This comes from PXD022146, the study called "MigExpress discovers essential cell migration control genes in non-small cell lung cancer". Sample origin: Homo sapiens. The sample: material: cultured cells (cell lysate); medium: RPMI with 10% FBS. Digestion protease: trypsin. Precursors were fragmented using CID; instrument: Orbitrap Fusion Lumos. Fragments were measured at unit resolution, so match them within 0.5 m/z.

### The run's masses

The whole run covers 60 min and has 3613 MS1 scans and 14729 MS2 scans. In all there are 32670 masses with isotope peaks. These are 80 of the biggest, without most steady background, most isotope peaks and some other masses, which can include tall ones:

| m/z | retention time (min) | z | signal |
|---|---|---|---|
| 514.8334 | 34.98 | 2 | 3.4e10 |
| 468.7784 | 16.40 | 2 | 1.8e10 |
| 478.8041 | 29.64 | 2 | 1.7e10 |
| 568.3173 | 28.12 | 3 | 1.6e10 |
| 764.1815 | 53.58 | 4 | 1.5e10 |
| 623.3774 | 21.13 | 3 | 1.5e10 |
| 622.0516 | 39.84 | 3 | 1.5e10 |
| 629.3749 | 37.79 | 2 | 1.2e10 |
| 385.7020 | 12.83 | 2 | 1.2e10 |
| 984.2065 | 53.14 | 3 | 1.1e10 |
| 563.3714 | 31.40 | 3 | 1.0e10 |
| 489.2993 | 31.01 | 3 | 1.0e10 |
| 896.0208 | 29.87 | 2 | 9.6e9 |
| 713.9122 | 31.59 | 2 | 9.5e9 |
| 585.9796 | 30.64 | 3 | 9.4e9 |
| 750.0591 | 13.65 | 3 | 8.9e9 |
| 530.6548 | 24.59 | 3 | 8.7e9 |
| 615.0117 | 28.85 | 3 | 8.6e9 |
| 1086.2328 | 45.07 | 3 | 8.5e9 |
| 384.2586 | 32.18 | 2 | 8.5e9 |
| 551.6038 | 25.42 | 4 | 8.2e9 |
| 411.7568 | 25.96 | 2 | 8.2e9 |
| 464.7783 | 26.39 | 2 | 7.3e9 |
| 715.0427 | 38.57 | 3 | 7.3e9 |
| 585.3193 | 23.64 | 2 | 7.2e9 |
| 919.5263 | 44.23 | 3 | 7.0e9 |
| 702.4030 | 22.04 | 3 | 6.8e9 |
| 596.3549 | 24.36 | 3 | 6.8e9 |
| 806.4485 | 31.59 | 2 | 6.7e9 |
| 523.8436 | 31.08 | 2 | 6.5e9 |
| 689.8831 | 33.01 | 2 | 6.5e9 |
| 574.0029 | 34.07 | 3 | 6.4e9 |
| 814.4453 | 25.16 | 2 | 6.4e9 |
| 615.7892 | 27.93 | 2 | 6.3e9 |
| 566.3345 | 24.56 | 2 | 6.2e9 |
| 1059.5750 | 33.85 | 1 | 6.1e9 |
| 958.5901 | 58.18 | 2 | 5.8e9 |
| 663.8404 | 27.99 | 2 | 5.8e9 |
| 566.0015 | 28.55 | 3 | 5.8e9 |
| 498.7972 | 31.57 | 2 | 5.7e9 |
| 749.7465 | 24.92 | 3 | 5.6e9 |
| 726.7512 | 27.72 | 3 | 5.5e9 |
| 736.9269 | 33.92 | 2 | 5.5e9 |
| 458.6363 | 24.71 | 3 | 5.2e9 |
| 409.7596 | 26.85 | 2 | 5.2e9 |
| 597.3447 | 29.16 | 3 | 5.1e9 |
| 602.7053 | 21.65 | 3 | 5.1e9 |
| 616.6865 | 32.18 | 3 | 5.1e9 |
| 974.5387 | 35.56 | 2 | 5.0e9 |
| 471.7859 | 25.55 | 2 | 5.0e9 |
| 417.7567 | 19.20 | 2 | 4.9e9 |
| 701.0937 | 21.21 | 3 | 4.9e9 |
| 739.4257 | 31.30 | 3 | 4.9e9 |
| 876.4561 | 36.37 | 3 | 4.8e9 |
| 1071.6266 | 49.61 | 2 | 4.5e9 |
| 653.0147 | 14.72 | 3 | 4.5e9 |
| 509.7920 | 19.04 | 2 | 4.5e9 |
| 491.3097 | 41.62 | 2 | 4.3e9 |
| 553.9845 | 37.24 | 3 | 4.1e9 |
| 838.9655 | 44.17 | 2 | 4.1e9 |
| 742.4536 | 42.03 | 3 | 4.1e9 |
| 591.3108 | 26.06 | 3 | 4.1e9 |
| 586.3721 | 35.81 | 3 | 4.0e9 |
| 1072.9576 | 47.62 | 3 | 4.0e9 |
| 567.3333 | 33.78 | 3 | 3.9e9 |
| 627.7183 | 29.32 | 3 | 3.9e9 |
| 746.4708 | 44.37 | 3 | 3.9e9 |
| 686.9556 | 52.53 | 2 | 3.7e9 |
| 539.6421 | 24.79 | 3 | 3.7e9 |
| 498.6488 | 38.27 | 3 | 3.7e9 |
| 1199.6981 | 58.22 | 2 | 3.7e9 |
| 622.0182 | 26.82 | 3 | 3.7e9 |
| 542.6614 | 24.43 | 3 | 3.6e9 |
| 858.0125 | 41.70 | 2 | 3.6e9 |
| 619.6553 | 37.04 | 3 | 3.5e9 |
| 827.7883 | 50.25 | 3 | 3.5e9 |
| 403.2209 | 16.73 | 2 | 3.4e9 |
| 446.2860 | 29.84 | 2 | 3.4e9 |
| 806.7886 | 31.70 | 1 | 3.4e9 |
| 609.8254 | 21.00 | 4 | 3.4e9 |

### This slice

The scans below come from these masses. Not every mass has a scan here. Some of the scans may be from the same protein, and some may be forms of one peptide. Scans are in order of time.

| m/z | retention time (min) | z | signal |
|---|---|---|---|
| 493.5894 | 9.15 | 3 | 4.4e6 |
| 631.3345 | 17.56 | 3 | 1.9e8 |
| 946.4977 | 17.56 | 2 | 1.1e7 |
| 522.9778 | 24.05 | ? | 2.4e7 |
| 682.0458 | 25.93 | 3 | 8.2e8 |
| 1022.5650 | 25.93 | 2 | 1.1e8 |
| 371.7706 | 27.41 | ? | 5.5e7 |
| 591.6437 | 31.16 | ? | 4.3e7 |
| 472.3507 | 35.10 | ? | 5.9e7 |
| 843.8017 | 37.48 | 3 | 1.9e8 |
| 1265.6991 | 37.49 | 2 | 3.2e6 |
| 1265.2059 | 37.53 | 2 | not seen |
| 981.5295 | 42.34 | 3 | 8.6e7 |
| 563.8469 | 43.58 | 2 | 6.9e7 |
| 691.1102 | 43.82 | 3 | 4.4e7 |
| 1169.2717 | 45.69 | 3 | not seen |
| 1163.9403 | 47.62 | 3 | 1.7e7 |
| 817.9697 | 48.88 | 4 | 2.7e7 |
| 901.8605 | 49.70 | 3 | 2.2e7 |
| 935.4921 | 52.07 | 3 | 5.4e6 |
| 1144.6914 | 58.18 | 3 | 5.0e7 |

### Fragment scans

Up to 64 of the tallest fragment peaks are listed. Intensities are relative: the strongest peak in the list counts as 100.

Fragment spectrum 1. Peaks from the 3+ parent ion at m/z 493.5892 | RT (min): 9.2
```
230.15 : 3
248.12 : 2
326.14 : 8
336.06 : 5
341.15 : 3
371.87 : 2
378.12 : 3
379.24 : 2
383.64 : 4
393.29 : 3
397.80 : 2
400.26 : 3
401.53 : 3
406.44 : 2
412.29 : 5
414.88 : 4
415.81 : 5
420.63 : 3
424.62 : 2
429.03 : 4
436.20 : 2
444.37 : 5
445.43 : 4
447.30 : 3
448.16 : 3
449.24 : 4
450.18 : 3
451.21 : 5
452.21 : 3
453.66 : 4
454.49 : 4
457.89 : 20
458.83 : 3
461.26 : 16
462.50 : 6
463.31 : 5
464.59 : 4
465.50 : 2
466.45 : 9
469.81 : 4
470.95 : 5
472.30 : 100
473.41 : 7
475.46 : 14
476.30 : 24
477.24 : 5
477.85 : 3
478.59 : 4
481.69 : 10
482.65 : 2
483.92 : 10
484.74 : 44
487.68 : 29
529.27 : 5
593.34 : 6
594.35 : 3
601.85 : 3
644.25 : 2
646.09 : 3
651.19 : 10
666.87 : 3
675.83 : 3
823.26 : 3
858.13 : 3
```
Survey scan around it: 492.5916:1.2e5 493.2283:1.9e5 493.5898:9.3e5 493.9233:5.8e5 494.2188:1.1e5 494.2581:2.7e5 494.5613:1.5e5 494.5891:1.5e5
Match: [TMT6plex]-VENVASSSGPM[Oxidation]R, 50%
Fragment matches:
y6(2+) 326.14
y4 476.30
y4 isotope 477.24
precursor-H2O(3+) 487.68

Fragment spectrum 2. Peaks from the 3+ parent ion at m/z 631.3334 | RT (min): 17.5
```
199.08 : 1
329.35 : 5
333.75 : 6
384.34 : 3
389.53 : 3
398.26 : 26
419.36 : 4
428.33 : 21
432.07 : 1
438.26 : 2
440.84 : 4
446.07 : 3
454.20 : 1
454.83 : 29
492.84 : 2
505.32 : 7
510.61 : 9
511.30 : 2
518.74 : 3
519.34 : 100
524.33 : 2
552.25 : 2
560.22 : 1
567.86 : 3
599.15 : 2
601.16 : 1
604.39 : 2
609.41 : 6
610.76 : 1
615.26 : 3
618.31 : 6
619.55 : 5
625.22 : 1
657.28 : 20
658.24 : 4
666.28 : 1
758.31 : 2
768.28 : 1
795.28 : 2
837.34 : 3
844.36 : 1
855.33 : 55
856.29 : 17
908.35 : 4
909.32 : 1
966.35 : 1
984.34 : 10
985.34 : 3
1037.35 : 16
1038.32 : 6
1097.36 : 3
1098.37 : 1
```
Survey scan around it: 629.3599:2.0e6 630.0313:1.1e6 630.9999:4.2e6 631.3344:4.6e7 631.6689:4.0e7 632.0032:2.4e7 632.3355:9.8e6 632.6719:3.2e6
Match: [TMT6plex]-AHNNELEPTPGNTLR, 99%
Fragment matches:
b4(2+) 333.75
b5(2+) 398.26
y8(2+) 428.33
b2 438.26
b6(2+) 454.83
b7-NH3(2+) or b7-H2O(2+) 510.61
b7(2+) 519.34
a3 524.33
y5 560.22
b8(2+) 567.86
b9(2+) 618.31
y6 657.28
y6 isotope 658.24
b4 666.28
y7 758.31
b5 795.28
y8-H2O 837.34
y8 855.33
y8 isotope 856.29
b6 908.35
b6 isotope 909.32
y9 984.34
y9 isotope 985.34
b7 1037.35
b7 isotope 1038.32
y10 1097.36
y10 isotope 1098.37

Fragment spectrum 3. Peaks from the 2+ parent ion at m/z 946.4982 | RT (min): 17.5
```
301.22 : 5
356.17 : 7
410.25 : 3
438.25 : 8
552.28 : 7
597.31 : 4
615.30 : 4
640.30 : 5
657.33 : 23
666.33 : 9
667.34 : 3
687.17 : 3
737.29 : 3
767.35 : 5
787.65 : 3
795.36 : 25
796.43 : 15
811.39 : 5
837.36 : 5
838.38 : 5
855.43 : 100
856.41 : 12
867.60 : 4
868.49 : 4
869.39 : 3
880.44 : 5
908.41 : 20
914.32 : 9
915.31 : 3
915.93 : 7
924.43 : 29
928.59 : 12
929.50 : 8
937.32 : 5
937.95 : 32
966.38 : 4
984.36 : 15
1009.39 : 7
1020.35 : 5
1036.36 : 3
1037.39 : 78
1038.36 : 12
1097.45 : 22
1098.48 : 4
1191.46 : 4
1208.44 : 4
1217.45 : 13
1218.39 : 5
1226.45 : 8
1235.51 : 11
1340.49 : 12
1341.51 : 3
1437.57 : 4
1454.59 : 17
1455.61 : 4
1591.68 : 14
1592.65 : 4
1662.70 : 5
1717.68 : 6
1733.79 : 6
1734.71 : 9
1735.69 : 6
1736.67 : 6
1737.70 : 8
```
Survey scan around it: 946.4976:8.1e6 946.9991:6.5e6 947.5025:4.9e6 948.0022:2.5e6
The same neutral mass as scan 2, at another charge and at about the same time. Shared peaks include that scan's b4, b5, b6, b7, y6, y8, y9 and y10.
Match: [TMT6plex]-AHNNELEPTPGNTLR, 99%
Fragment matches:
b1 301.22
a2 410.25
b2 438.25
b3 552.28
y6-NH3 640.30
y6 657.33
b4 666.33
b4 isotope 667.34
a5 767.35
b5 795.36
b5 isotope 796.43
y8-H2O 837.36
y8 855.43
y8 isotope 856.41
a6 880.44
b6 908.41
precursor-H2O(2+) 937.32
y9-H2O 966.38
y9 984.36
a7 1009.39
b7-NH3 1020.35
b7 1037.39
b7 isotope 1038.36
y10 1097.45
y10 isotope 1098.48
y11-H2O 1208.44
b9-H2O 1217.45
y11 1226.45
b9 1235.51
y12 1340.49
y12 isotope 1341.51
y13-NH3 1437.57
y13 1454.59
y13 isotope 1455.61
y14 1591.68
y14 isotope 1592.65
b14 1717.68

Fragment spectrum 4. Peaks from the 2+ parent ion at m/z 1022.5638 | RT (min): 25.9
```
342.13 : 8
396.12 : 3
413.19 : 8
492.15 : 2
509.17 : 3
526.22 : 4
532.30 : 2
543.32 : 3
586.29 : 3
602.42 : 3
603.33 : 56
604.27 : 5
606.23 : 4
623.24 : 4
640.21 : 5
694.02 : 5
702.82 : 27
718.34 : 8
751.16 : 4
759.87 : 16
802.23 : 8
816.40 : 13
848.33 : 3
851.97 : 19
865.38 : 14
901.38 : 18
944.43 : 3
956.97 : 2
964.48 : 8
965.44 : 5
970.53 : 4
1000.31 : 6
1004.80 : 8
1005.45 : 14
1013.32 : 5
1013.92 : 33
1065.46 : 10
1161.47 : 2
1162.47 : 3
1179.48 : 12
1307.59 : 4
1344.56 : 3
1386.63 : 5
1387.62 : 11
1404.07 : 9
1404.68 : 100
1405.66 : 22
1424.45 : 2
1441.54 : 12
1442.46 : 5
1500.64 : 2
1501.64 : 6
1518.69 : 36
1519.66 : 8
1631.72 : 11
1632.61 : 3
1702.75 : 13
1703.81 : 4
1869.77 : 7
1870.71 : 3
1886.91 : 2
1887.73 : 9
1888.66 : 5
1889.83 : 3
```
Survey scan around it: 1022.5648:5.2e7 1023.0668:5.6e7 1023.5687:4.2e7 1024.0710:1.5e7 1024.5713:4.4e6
Match: NQVALNPQNTVFDAK[TMT6plex]R, 99%
Fragment matches:
b3 342.13
b4-NH3 396.12
b4 413.19
b5-NH3 509.17
b5 526.22
y2 532.30
y3-NH3 586.29
y3 603.33
y3 isotope 604.27
b6-NH3 623.24
b6 640.21
y10(2+) 702.82
y4 718.34
y11(2+) 759.87
y12(2+) 816.40
y13(2+) 851.97
y5 or b8 865.38
y14(2+) 901.38
y6 964.48
precursor-H2O(2+) 1013.92
y7 1065.46
b11 or y8 1179.48
y9 1307.59
y10-H2O 1386.63
y10-NH3 1387.62
y10 1404.68
y10 isotope 1405.66
b13 1441.54
b13 isotope 1442.46
y11-H2O 1500.64
y11-NH3 1501.64
y11 1518.69
y11 isotope 1519.66
y12 1631.72
y12 isotope 1632.61
y13 1702.75
y13 isotope 1703.81
b15 1869.77
b15 isotope 1870.71

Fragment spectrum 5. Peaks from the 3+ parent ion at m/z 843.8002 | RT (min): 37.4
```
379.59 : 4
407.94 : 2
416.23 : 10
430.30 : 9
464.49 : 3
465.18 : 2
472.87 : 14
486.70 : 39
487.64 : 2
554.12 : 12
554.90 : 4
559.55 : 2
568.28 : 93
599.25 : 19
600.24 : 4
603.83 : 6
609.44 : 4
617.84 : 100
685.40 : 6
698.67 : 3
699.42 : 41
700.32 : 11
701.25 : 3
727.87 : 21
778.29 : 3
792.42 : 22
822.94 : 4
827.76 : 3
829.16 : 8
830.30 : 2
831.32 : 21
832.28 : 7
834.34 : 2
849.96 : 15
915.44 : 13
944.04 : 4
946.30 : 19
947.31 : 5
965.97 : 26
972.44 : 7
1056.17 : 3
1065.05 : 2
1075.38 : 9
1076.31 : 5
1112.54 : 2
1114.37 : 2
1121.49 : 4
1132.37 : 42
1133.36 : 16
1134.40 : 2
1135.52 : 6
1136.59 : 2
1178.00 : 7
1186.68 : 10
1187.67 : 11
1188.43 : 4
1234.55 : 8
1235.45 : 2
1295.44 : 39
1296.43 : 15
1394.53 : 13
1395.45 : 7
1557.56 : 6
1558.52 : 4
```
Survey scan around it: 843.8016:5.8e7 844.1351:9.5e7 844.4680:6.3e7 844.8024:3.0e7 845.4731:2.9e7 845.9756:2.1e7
Match: [TMT6plex]-K[TMT6plex]GNTLYVYGEDMTPTLLR, 99%
Fragment matches:
b3(2+) 379.59
y7(2+) 416.23
b4(2+) 430.30
b5(2+) 486.70
b6(2+) 568.28
y5 599.25
y5 isotope 600.24
b7(2+) 617.84
b8(2+) 699.42
y6 700.32
y6 isotope 701.25
b9(2+) 727.87
b10(2+) 792.42
y7 831.32
y7 isotope 832.28
b11(2+) 849.96
b12(2+) 915.44
y8 946.30
y8 isotope 947.31
b13(2+) 965.97
b5 972.44
b15(2+) 1065.05
y9 1075.38
y9 isotope 1076.31
b16-H2O(2+) 1112.54
y10-H2O 1114.37
b16(2+) 1121.49
y10 1132.37
y10 isotope 1133.36
b6 1135.52
b6 isotope 1136.59
b17(2+) 1178.00
b7 1234.55
b7 isotope 1235.45
y11 1295.44
y11 isotope 1296.43
y12 1394.53
y12 isotope 1395.45
y13 1557.56
y13 isotope 1558.52

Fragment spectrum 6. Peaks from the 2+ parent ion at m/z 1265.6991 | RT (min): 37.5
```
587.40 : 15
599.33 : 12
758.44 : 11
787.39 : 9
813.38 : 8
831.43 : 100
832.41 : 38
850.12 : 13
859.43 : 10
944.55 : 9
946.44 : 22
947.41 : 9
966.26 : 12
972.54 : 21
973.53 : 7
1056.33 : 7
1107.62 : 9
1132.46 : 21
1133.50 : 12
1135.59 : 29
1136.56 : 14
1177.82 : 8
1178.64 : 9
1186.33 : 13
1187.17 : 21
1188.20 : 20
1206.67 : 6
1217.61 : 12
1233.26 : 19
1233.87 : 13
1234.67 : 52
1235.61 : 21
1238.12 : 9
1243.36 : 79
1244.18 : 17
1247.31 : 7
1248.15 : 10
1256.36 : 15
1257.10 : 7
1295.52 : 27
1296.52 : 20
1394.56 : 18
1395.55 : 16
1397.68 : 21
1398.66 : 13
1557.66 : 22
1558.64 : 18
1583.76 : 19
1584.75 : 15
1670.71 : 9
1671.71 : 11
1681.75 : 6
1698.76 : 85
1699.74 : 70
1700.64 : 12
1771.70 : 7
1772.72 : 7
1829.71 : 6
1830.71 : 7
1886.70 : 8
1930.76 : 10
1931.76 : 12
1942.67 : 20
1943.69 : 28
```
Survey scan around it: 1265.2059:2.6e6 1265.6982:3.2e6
Match: [TMT6plex]-K[TMT6plex]GNTLYVYGEDMTPTLLR via the M+1 peak, 99%
Fragment matches:
b1 587.40
y5 599.33
b3 758.44
y7-H2O 813.38
y7 831.43
y7 isotope 832.41
b4 859.43
a5 944.55
y8 946.44
y8 isotope 947.41
b5 972.54
b5 isotope 973.53
a6 1107.62
y10 1132.46
y10 isotope 1133.50
b6 1135.59
b6 isotope 1136.56
a7 1206.67
b7-NH3 1217.61
b7 1234.67
b7 isotope 1235.61
precursor-H2O(2+) 1256.36
precursor-NH3(2+) 1257.10
y11 1295.52
y11 isotope 1296.52
y12 1394.56
y12 isotope 1395.55
b8 1397.68
b8 isotope 1398.66
y13 1557.66
y13 isotope 1558.64
b10 1583.76
b10 isotope 1584.75
y14 1670.71
b11-NH3 1681.75
b11 1698.76
b11 isotope 1699.74
y15 1771.70
y15 isotope 1772.72
b12 1829.71
b12 isotope 1830.71
b13 1930.76
b13 isotope 1931.76

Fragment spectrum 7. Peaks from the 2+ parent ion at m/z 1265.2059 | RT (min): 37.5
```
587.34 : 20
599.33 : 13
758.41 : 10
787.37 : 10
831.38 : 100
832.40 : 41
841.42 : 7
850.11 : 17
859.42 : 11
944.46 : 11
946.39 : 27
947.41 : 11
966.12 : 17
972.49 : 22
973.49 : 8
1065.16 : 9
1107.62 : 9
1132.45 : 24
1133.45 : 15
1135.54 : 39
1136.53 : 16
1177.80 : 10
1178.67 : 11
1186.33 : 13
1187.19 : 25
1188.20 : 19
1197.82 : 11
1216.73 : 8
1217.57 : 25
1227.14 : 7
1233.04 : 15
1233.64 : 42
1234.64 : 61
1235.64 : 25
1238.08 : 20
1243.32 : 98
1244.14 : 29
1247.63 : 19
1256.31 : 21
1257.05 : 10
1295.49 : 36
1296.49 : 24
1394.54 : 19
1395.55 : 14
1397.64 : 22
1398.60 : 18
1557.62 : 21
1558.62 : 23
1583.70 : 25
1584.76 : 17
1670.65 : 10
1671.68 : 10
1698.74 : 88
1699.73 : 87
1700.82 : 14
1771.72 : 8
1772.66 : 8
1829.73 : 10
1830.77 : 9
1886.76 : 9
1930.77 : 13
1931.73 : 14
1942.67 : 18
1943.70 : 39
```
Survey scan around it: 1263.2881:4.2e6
Same neutral mass as scan 5, in a different charge state and at about the same time. Recurring here: scan 5's b15(2+), y5, y7, y8, y10, y11, y12 and y13.
Match: [TMT6plex]-K[TMT6plex]GNTLYVYGEDMTPTLLR, 90%
Fragment matches:
b1 587.34
y5 599.33
b3 758.41
y7 831.38
y7 isotope 832.40
b4-H2O 841.42
b4 859.42
a5 944.46
y8 946.39
y8 isotope 947.41
b13(2+) 966.12
b5 972.49
b5 isotope 973.49
b15(2+) 1065.16
a6 1107.62
y10 1132.45
y10 isotope 1133.45
b6 1135.54
b6 isotope 1136.53
b7-H2O 1216.73
b7-NH3 1217.57
b7 1234.64
b7 isotope 1235.64
precursor-H2O(2+) 1256.31
y11 1295.49
y11 isotope 1296.49
y12 1394.54
y12 isotope 1395.55
b8 1397.64
b8 isotope 1398.60
y13 1557.62
y13 isotope 1558.62
b10 1583.70
b10 isotope 1584.76
y14 1670.65
y14 isotope 1671.68
b11 1698.74
b11 isotope 1699.73
y15 1771.72
y15 isotope 1772.66
b12 1829.73
b12 isotope 1830.77
b13 1930.77
b13 isotope 1931.73

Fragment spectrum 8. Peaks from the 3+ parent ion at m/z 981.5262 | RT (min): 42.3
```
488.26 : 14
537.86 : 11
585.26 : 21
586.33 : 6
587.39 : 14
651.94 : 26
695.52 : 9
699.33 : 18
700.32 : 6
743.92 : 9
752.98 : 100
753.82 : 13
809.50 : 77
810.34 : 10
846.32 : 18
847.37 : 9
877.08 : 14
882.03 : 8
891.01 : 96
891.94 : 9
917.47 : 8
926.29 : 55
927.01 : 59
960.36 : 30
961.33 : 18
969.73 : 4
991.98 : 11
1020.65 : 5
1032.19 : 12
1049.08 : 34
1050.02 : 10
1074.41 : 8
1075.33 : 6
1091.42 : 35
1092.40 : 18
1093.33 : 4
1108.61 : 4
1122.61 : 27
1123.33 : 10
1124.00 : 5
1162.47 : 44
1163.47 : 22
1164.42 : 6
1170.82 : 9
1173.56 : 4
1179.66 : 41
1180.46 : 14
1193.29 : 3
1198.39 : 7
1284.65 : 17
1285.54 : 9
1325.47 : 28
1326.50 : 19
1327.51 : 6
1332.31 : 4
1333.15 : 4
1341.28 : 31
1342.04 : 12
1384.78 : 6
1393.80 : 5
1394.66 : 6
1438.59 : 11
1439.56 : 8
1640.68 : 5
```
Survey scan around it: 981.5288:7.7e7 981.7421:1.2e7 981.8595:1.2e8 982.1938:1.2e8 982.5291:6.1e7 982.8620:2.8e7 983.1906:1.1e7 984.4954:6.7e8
Match: [TMT6plex]-K[TMT6plex]GW[Oxidation]EVVESDLYAMNFNPIISR, 55%
Fragment matches:
y4 or b4(2+) 488.26
b5(2+) 537.86
y5 585.26
y5 isotope 586.33
b1 or b6(2+) 587.39
b7(2+) 651.94
b8(2+) 695.52
y6 699.33
y6 isotope 700.32
b9(2+) 752.98
b10(2+) 809.50
y7 846.32
y7 isotope 847.37
b11-H2O(2+) 882.03
b11(2+) 891.01
b12-H2O(2+) 917.47
b12(2+) 926.29
y8 960.36
y8 isotope 961.33
b13(2+) 991.98
y18(2+) or b14(2+) 1049.08
y9 1091.42
y9 isotope 1092.40
b15(2+) 1122.61
y10 1162.47
y10 isotope 1163.47
b6 1173.56
b16(2+) 1179.66
b18(2+) or b7-H2O 1284.65
y11 1325.47
y11 isotope 1326.50
b19-H2O(2+) 1332.31
b19(2+) 1341.28
b20(2+) 1384.78
y12 1438.59
y12 isotope 1439.56
y14 1640.68

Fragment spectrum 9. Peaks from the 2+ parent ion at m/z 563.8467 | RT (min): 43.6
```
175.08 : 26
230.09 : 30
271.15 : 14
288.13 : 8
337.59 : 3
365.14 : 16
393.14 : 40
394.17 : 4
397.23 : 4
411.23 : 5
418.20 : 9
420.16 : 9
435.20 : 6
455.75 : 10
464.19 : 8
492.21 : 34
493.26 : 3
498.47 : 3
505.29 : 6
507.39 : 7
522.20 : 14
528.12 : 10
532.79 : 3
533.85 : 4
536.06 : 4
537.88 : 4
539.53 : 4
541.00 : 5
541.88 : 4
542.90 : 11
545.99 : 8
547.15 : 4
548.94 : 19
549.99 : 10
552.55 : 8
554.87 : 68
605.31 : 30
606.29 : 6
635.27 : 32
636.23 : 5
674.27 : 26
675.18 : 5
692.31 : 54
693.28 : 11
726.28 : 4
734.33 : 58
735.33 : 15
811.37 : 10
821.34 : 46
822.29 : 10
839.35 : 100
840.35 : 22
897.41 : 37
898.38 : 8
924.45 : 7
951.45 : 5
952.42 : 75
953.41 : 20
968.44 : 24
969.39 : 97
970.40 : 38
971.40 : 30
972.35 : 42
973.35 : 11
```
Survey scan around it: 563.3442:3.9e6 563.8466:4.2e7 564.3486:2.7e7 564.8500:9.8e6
Match: [TMT6plex]-YVLSFLR, 99%
Fragment matches:
y1 175.08
y2-NH3 271.15
y2 288.13
a1 365.14
b1 393.14
b1 isotope 394.17
y3-NH3 418.20
y3 435.20
a2 464.19
b2 492.21
b2 isotope 493.26
y4 522.20
precursor-H2O(2+) 554.87
b3 605.31
b3 isotope 606.29
y5 635.27
y5 isotope 636.23
b4-H2O 674.27
b4-H2O isotope 675.18
b4 692.31
b4 isotope 693.28
y6 734.33
y6 isotope 735.33
a5 811.37
b5-H2O 821.34
b5-H2O isotope 822.29
b5 839.35
b5 isotope 840.35
a6 924.45
b6 952.42
b6 isotope 953.41

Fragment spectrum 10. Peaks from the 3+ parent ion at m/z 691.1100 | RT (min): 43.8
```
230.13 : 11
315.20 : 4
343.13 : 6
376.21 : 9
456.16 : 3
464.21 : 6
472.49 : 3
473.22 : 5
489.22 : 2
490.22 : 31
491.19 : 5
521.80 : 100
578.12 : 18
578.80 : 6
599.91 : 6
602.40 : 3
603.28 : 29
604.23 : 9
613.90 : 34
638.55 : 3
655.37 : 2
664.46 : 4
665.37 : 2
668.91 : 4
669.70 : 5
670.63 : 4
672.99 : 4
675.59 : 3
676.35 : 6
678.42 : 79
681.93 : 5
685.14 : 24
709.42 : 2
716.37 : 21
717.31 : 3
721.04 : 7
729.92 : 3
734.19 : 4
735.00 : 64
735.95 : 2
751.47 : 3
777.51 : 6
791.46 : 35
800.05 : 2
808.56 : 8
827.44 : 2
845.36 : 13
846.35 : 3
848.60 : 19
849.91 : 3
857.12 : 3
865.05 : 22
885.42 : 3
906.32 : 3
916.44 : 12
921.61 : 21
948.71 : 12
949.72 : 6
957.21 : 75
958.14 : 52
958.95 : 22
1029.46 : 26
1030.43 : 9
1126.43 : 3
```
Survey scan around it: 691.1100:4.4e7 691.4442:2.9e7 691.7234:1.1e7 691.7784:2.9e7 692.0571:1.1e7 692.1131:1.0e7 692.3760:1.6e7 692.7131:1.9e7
Match: [TMT6plex]-LLNK[TMT6plex]DLAELINK[TMT6plex], 99%
Fragment matches:
a1 315.20
b1 343.13
y1 376.21
b2 456.16
b4(2+) 464.21
y2-NH3 473.22
y2 490.22
y2 isotope 491.19
b5(2+) 521.80
b6(2+) 578.12
y3 603.28
y3 isotope 604.23
b7(2+) 613.90
b8(2+) 678.42
precursor-H2O(3+) 685.14
y4 716.37
y4 isotope 717.31
b9(2+) 735.00
y9(2+) 751.47
b10(2+) 791.46
y10(2+) 808.56
y5-H2O 827.44
y5 845.36
y5 isotope 846.35
b11(2+) 848.60
y11(2+) 865.05
y6 916.44
y7 1029.46
y7 isotope 1030.43

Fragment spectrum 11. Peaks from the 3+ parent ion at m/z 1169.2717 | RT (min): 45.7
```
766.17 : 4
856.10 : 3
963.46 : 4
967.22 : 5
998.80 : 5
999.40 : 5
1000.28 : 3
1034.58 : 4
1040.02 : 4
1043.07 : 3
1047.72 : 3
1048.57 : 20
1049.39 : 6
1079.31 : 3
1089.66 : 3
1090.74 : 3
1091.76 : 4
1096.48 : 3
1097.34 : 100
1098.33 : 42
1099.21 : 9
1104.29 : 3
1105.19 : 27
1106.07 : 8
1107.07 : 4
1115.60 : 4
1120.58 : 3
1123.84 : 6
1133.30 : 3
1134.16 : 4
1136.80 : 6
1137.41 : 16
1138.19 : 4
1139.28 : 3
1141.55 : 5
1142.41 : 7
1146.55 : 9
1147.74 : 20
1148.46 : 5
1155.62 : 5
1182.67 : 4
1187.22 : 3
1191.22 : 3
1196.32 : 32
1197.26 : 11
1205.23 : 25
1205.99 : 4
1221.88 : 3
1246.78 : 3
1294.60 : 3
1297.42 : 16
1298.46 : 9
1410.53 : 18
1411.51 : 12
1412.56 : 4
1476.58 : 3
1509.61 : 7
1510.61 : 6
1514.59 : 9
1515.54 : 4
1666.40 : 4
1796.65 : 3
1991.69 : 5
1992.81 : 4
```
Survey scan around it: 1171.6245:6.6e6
Match: M[Oxidation]K[TMT6plex]EIAEAYLGYPVTNAVITVPAYFNDSQR, 90%
Fragment matches:
y6 766.17
b15(2+) 963.46
b16(2+) 998.80
b17(2+) 1048.57
y9-H2O 1079.31
y9 1097.34
y9 isotope 1098.33
b18(2+) 1105.19
b19-H2O(2+) 1146.55
b19(2+) 1155.62
y10 1196.32
y10 isotope 1197.26
b20(2+) 1205.23
b9 1294.60
y11 1297.42
y11 isotope 1298.46
y12 1410.53
y12 isotope 1411.51
y13 1509.61
y13 isotope 1510.61
b11 1514.59
b11 isotope 1515.54
b28(2+) 1666.40

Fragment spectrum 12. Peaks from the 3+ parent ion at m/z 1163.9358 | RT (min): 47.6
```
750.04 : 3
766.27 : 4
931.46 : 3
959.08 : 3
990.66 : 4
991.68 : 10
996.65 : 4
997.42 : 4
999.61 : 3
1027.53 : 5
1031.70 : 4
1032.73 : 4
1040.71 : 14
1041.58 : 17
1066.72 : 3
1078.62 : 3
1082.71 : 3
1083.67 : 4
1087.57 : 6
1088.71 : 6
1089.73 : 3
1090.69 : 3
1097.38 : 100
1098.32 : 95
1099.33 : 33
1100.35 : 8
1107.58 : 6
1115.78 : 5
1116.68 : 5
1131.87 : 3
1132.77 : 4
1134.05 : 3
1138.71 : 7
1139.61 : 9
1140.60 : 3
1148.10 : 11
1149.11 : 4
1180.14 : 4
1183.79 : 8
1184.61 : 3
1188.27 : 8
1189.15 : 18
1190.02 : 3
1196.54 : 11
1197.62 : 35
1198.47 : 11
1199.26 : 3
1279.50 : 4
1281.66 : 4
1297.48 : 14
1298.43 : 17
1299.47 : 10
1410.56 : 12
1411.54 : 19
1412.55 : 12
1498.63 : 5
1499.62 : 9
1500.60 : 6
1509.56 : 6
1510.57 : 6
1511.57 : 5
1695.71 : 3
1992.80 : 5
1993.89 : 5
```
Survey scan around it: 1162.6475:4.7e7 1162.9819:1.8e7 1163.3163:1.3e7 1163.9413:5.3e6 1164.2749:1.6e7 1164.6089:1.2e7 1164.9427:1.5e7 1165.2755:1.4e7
Against scan 11, this peptide measures about 16.01 Da lighter. Shared peaks include that scan's y6, y9, y10, y11, y12 and y13. Shifted by that mass, divided by the ion's charge: scan 11's b11 to 1498.63, b17(2+) to 1040.71, b19(2+) to 1148.10, b20(2+) to 1197.62.
Match: MK[TMT6plex]EIAEAYLGYPVTNAVITVPAYFNDSQR, 90%
Fragment matches:
y6 766.27
b6 931.46
y18(2+) 996.65
b17(2+) 1040.71
y9 1097.38
b19(2+) 1148.10
y10 1196.54
b20(2+) 1197.62
y11-H2O 1279.50
y11 1297.48
y12 1410.56
b11 1498.63
y13 1509.56
y13 isotope 1510.57

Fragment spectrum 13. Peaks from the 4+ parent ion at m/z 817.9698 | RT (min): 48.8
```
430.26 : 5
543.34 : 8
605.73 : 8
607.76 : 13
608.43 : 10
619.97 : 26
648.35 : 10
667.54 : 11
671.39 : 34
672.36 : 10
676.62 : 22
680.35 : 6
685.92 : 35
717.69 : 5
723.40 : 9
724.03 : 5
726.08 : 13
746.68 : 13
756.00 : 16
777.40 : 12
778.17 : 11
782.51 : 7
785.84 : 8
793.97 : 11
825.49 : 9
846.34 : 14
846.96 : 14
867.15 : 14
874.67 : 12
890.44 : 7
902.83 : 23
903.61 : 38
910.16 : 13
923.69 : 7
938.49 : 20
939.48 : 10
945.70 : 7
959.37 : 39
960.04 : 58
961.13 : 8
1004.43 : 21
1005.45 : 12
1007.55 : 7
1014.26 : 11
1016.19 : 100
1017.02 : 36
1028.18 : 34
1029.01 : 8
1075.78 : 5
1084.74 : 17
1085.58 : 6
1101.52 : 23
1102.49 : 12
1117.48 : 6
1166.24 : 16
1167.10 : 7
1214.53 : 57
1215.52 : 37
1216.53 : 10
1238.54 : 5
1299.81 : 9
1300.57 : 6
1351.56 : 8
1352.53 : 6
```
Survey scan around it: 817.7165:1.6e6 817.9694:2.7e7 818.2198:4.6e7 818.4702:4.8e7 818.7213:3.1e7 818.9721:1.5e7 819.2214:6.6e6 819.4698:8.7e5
Match: [TMT6plex]-TVIQPGIYHPDIQLLHPINLEFLVNR, 99%
Fragment matches:
b2 430.26
b3 543.34
y10(2+) 607.76
b9(2+) 619.97
y5 648.35
b4 671.39
b4 isotope 672.36
b16(3+) 685.92
y18(3+) 723.40
b11(2+) 726.08
b18(3+) 756.00
y6 777.40
b12(2+) 782.51
b19(3+) 793.97
b6 825.49
b13(2+) 846.96
b21(3+) 874.67
y7 890.44
b14(2+) 902.83
y15(2+) 910.16
b7 938.49
b7 isotope 939.48
b15(2+) 960.04
y8 1004.43
y8 isotope 1005.45
y17(2+) 1016.19
b16(2+) 1028.18
y18(2+) 1084.74
b8 1101.52
b8 isotope 1102.49
y9 1117.48
y19(2+) 1166.24
y10 1214.53
y10 isotope 1215.52
b9 1238.54
y22(2+) 1299.81
y11 1351.56
y11 isotope 1352.53

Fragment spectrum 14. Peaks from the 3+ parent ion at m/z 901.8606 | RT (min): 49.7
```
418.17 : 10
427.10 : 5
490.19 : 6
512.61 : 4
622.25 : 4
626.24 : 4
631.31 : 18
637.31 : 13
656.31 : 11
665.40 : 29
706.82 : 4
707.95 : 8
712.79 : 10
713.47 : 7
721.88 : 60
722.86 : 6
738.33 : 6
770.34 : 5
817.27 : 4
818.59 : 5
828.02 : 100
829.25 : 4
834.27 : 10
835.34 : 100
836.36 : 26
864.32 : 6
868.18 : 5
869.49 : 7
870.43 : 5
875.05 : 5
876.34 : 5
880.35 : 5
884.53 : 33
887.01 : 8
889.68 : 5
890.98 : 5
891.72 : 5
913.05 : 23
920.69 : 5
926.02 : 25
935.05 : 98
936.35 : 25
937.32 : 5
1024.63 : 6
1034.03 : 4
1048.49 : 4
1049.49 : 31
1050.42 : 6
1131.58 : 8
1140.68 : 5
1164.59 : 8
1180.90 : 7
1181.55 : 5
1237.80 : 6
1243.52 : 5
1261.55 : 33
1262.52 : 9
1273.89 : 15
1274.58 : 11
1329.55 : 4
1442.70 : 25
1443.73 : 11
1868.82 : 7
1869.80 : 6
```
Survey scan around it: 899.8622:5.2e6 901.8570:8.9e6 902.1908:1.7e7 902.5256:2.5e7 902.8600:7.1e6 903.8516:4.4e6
Match: [TMT6plex]-LVALRLEMSSLPDLTPTFNK[TMT6plex], 99%
Fragment matches:
y5(2+) 418.17
y2 490.19
b7(2+) 512.61
b4 626.24
y9(2+) 631.31
y3 637.31
b10-H2O(2+) 656.31
b10(2+) 665.40
b11-H2O(2+) 712.79
b11(2+) 721.88
y4 738.33
b12(2+) 770.34
y5-H2O 817.27
b13(2+) 828.02
y5 835.34
y5 isotope 836.36
b14(2+) 884.53
b15-H2O(2+) 926.02
b15(2+) 935.05
y6 936.35
y6 isotope 937.32
b7 1024.63
b17(2+) 1034.03
y7 1049.49
y7 isotope 1050.42
y18(2+) 1131.58
y8 or b19(2+) 1164.59
y19(2+) 1180.90
y9-H2O 1243.52
y9 1261.55
y9 isotope 1262.52
b10 1329.55
b11 1442.70
b11 isotope 1443.73
b15 1868.82
b15 isotope 1869.80

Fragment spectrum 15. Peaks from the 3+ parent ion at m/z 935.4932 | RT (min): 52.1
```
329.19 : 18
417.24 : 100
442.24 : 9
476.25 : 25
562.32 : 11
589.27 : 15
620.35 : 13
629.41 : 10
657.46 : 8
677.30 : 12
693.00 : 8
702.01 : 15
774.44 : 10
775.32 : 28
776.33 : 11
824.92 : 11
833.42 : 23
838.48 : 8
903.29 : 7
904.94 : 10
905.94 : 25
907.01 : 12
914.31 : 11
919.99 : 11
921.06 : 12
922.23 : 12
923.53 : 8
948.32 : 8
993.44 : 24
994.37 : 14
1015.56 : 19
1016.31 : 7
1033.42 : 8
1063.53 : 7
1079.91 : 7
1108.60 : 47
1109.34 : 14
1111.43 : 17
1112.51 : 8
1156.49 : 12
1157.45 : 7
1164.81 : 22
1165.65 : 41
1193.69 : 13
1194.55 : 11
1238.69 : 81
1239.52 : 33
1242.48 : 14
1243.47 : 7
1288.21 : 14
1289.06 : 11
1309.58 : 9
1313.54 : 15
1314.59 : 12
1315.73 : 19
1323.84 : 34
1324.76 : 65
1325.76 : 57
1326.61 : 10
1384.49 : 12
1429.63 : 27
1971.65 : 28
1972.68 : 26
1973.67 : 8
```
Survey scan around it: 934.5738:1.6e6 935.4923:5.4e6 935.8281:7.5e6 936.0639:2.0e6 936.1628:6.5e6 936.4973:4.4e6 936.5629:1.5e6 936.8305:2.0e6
Match: [TMT6plex]-VFIGEFAYTYAAMYDK[TMT6plex]GPFR, 99%
Fragment matches:
b1 329.19
y5(2+) 417.24
b2 or y4 476.25
b3 589.27
b9(2+) 629.41
y9(2+) 657.46
y15(3+) 677.30
y10(2+) 693.00
b10-H2O(2+) 702.01
y11(2+) 774.44
b5 775.32
b5 isotope 776.33
y12(2+) 824.92
y5 833.42
b13-H2O(2+) 838.48
b14-H2O(2+) 919.99
y6 948.32
b7 993.44
b7 isotope 994.37
y15(2+) 1015.56
y16(2+) 1079.91
y17(2+) 1108.60
y7 1111.43
y7 isotope 1112.51
b8 1156.49
b8 isotope 1157.45
y18(2+) or b16(2+) 1164.81
b17(2+) 1193.69
y19(2+) 1238.69
y8 or b18(2+) 1242.48
y9 1313.54
y9 isotope 1314.59
b19(2+) 1315.73
y10 1384.49

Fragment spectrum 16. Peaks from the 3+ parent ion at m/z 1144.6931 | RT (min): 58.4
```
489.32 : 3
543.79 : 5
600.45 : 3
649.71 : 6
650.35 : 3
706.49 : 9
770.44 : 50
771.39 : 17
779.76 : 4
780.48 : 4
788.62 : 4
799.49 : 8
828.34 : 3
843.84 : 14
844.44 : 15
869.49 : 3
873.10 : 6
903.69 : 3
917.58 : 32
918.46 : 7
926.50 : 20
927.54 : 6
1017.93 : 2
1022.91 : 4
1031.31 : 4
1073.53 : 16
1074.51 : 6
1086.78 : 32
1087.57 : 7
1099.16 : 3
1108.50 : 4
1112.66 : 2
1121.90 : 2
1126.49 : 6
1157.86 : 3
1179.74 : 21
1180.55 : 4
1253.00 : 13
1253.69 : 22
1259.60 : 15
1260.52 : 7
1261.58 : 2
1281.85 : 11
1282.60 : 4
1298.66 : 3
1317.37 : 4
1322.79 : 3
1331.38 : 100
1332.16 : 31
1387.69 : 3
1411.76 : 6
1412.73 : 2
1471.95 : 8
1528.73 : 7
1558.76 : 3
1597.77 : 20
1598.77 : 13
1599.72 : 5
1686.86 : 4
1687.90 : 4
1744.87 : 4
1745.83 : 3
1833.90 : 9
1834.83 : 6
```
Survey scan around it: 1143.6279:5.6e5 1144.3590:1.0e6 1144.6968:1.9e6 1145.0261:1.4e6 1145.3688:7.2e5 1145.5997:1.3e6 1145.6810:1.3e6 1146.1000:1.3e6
Match: [TMT6plex]-K[TMT6plex]LEAADLVIFQFPLQWFGVPAILK[TMT6plex] via the M+1 peak, 99%
Fragment matches:
y2 489.32
b6(2+) 543.79
b7(2+) 600.45
b8(2+) 649.71
b9(2+) 706.49
y5 770.44
y5 isotope 771.39
b10(2+) 779.76
y12(2+) 799.49
b11(2+) 844.44
y6 869.49
y13(2+) 873.10
b12(2+) 917.58
y7 926.50
y7 isotope 927.54
y8 1073.53
y8 isotope 1074.51
b15(2+) 1086.78
b16(2+) 1179.74
b17(2+) 1253.69
y9 1259.60
y9 isotope 1260.52
b18(2+) 1281.85
b8 1298.66
b19(2+) 1331.38
y10 1387.69
b9 1411.76
b9 isotope 1412.73
b22(2+) 1471.95
b10 1558.76
y12 1597.77
y12 isotope 1598.77
b11 1686.86
b11 isotope 1687.90
y13 1744.87
y13 isotope 1745.83
b12 1833.90
b12 isotope 1834.83

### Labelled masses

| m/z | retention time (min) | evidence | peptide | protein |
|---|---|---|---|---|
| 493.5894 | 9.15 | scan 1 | [TMT6plex]-VENVASSSGPM[Oxidation]R (uncertain) | LAMB3, if the peptide is right |
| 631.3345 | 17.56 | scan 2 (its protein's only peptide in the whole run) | [TMT6plex]-AHNNELEPTPGNTLR | POLR2A (rests on one peptide) |
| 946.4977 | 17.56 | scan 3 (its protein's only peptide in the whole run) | [TMT6plex]-AHNNELEPTPGNTLR | POLR2A (rests on one peptide) |
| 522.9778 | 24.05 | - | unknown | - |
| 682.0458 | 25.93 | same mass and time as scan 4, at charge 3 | NQVALNPQNTVFDAK[TMT6plex]R | HSPA1A |
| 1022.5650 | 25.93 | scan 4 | NQVALNPQNTVFDAK[TMT6plex]R | HSPA1A |
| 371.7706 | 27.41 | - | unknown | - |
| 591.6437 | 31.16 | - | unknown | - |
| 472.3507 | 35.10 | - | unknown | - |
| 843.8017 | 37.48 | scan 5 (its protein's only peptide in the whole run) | [TMT6plex]-K[TMT6plex]GNTLYVYGEDMTPTLLR | NELFE (rests on one peptide) |
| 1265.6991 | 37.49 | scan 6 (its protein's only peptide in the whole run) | [TMT6plex]-K[TMT6plex]GNTLYVYGEDMTPTLLR via the M+1 peak | NELFE (rests on one peptide) |
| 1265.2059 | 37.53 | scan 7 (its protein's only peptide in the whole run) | [TMT6plex]-K[TMT6plex]GNTLYVYGEDMTPTLLR | NELFE (rests on one peptide) |
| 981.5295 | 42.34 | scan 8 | [TMT6plex]-K[TMT6plex]GW[Oxidation]EVVESDLYAMNFNPIISR (uncertain) | NQO1, if the peptide is right |
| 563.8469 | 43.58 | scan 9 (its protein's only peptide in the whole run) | [TMT6plex]-YVLSFLR | KCTD15 (rests on one peptide) |
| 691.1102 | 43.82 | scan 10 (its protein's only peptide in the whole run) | [TMT6plex]-LLNK[TMT6plex]DLAELINK[TMT6plex] | PTK2B (rests on one peptide) |
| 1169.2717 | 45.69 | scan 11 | M[Oxidation]K[TMT6plex]EIAEAYLGYPVTNAVITVPAYFNDSQR | HSPA1A |
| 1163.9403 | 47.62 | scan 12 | MK[TMT6plex]EIAEAYLGYPVTNAVITVPAYFNDSQR | HSPA1A |
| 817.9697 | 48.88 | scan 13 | [TMT6plex]-TVIQPGIYHPDIQLLHPINLEFLVNR | VPS13C |
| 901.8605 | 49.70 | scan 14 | [TMT6plex]-LVALRLEMSSLPDLTPTFNK[TMT6plex] | LAMB3 |
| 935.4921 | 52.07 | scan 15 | [TMT6plex]-VFIGEFAYTYAAMYDK[TMT6plex]GPFR | NQO1 |
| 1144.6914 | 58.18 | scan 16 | [TMT6plex]-K[TMT6plex]LEAADLVIFQFPLQWFGVPAILK[TMT6plex] via the M+1 peak | NQO1 |

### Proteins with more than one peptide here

- Scans 4, 11 and 12: 2 peptides of Heat shock 70 kDa protein 1A (HSPA1A, P0DMV8). These scans cover residues 57-72 and 127-155 of its 641 residues.
- Scans 15 and 16: 2 peptides of NAD(P)H dehydrogenase [quinone] 1 (NQO1, P15559). These scans cover residues 91-114 and 120-139 of its 274 residues. Scan 8 may belong here too.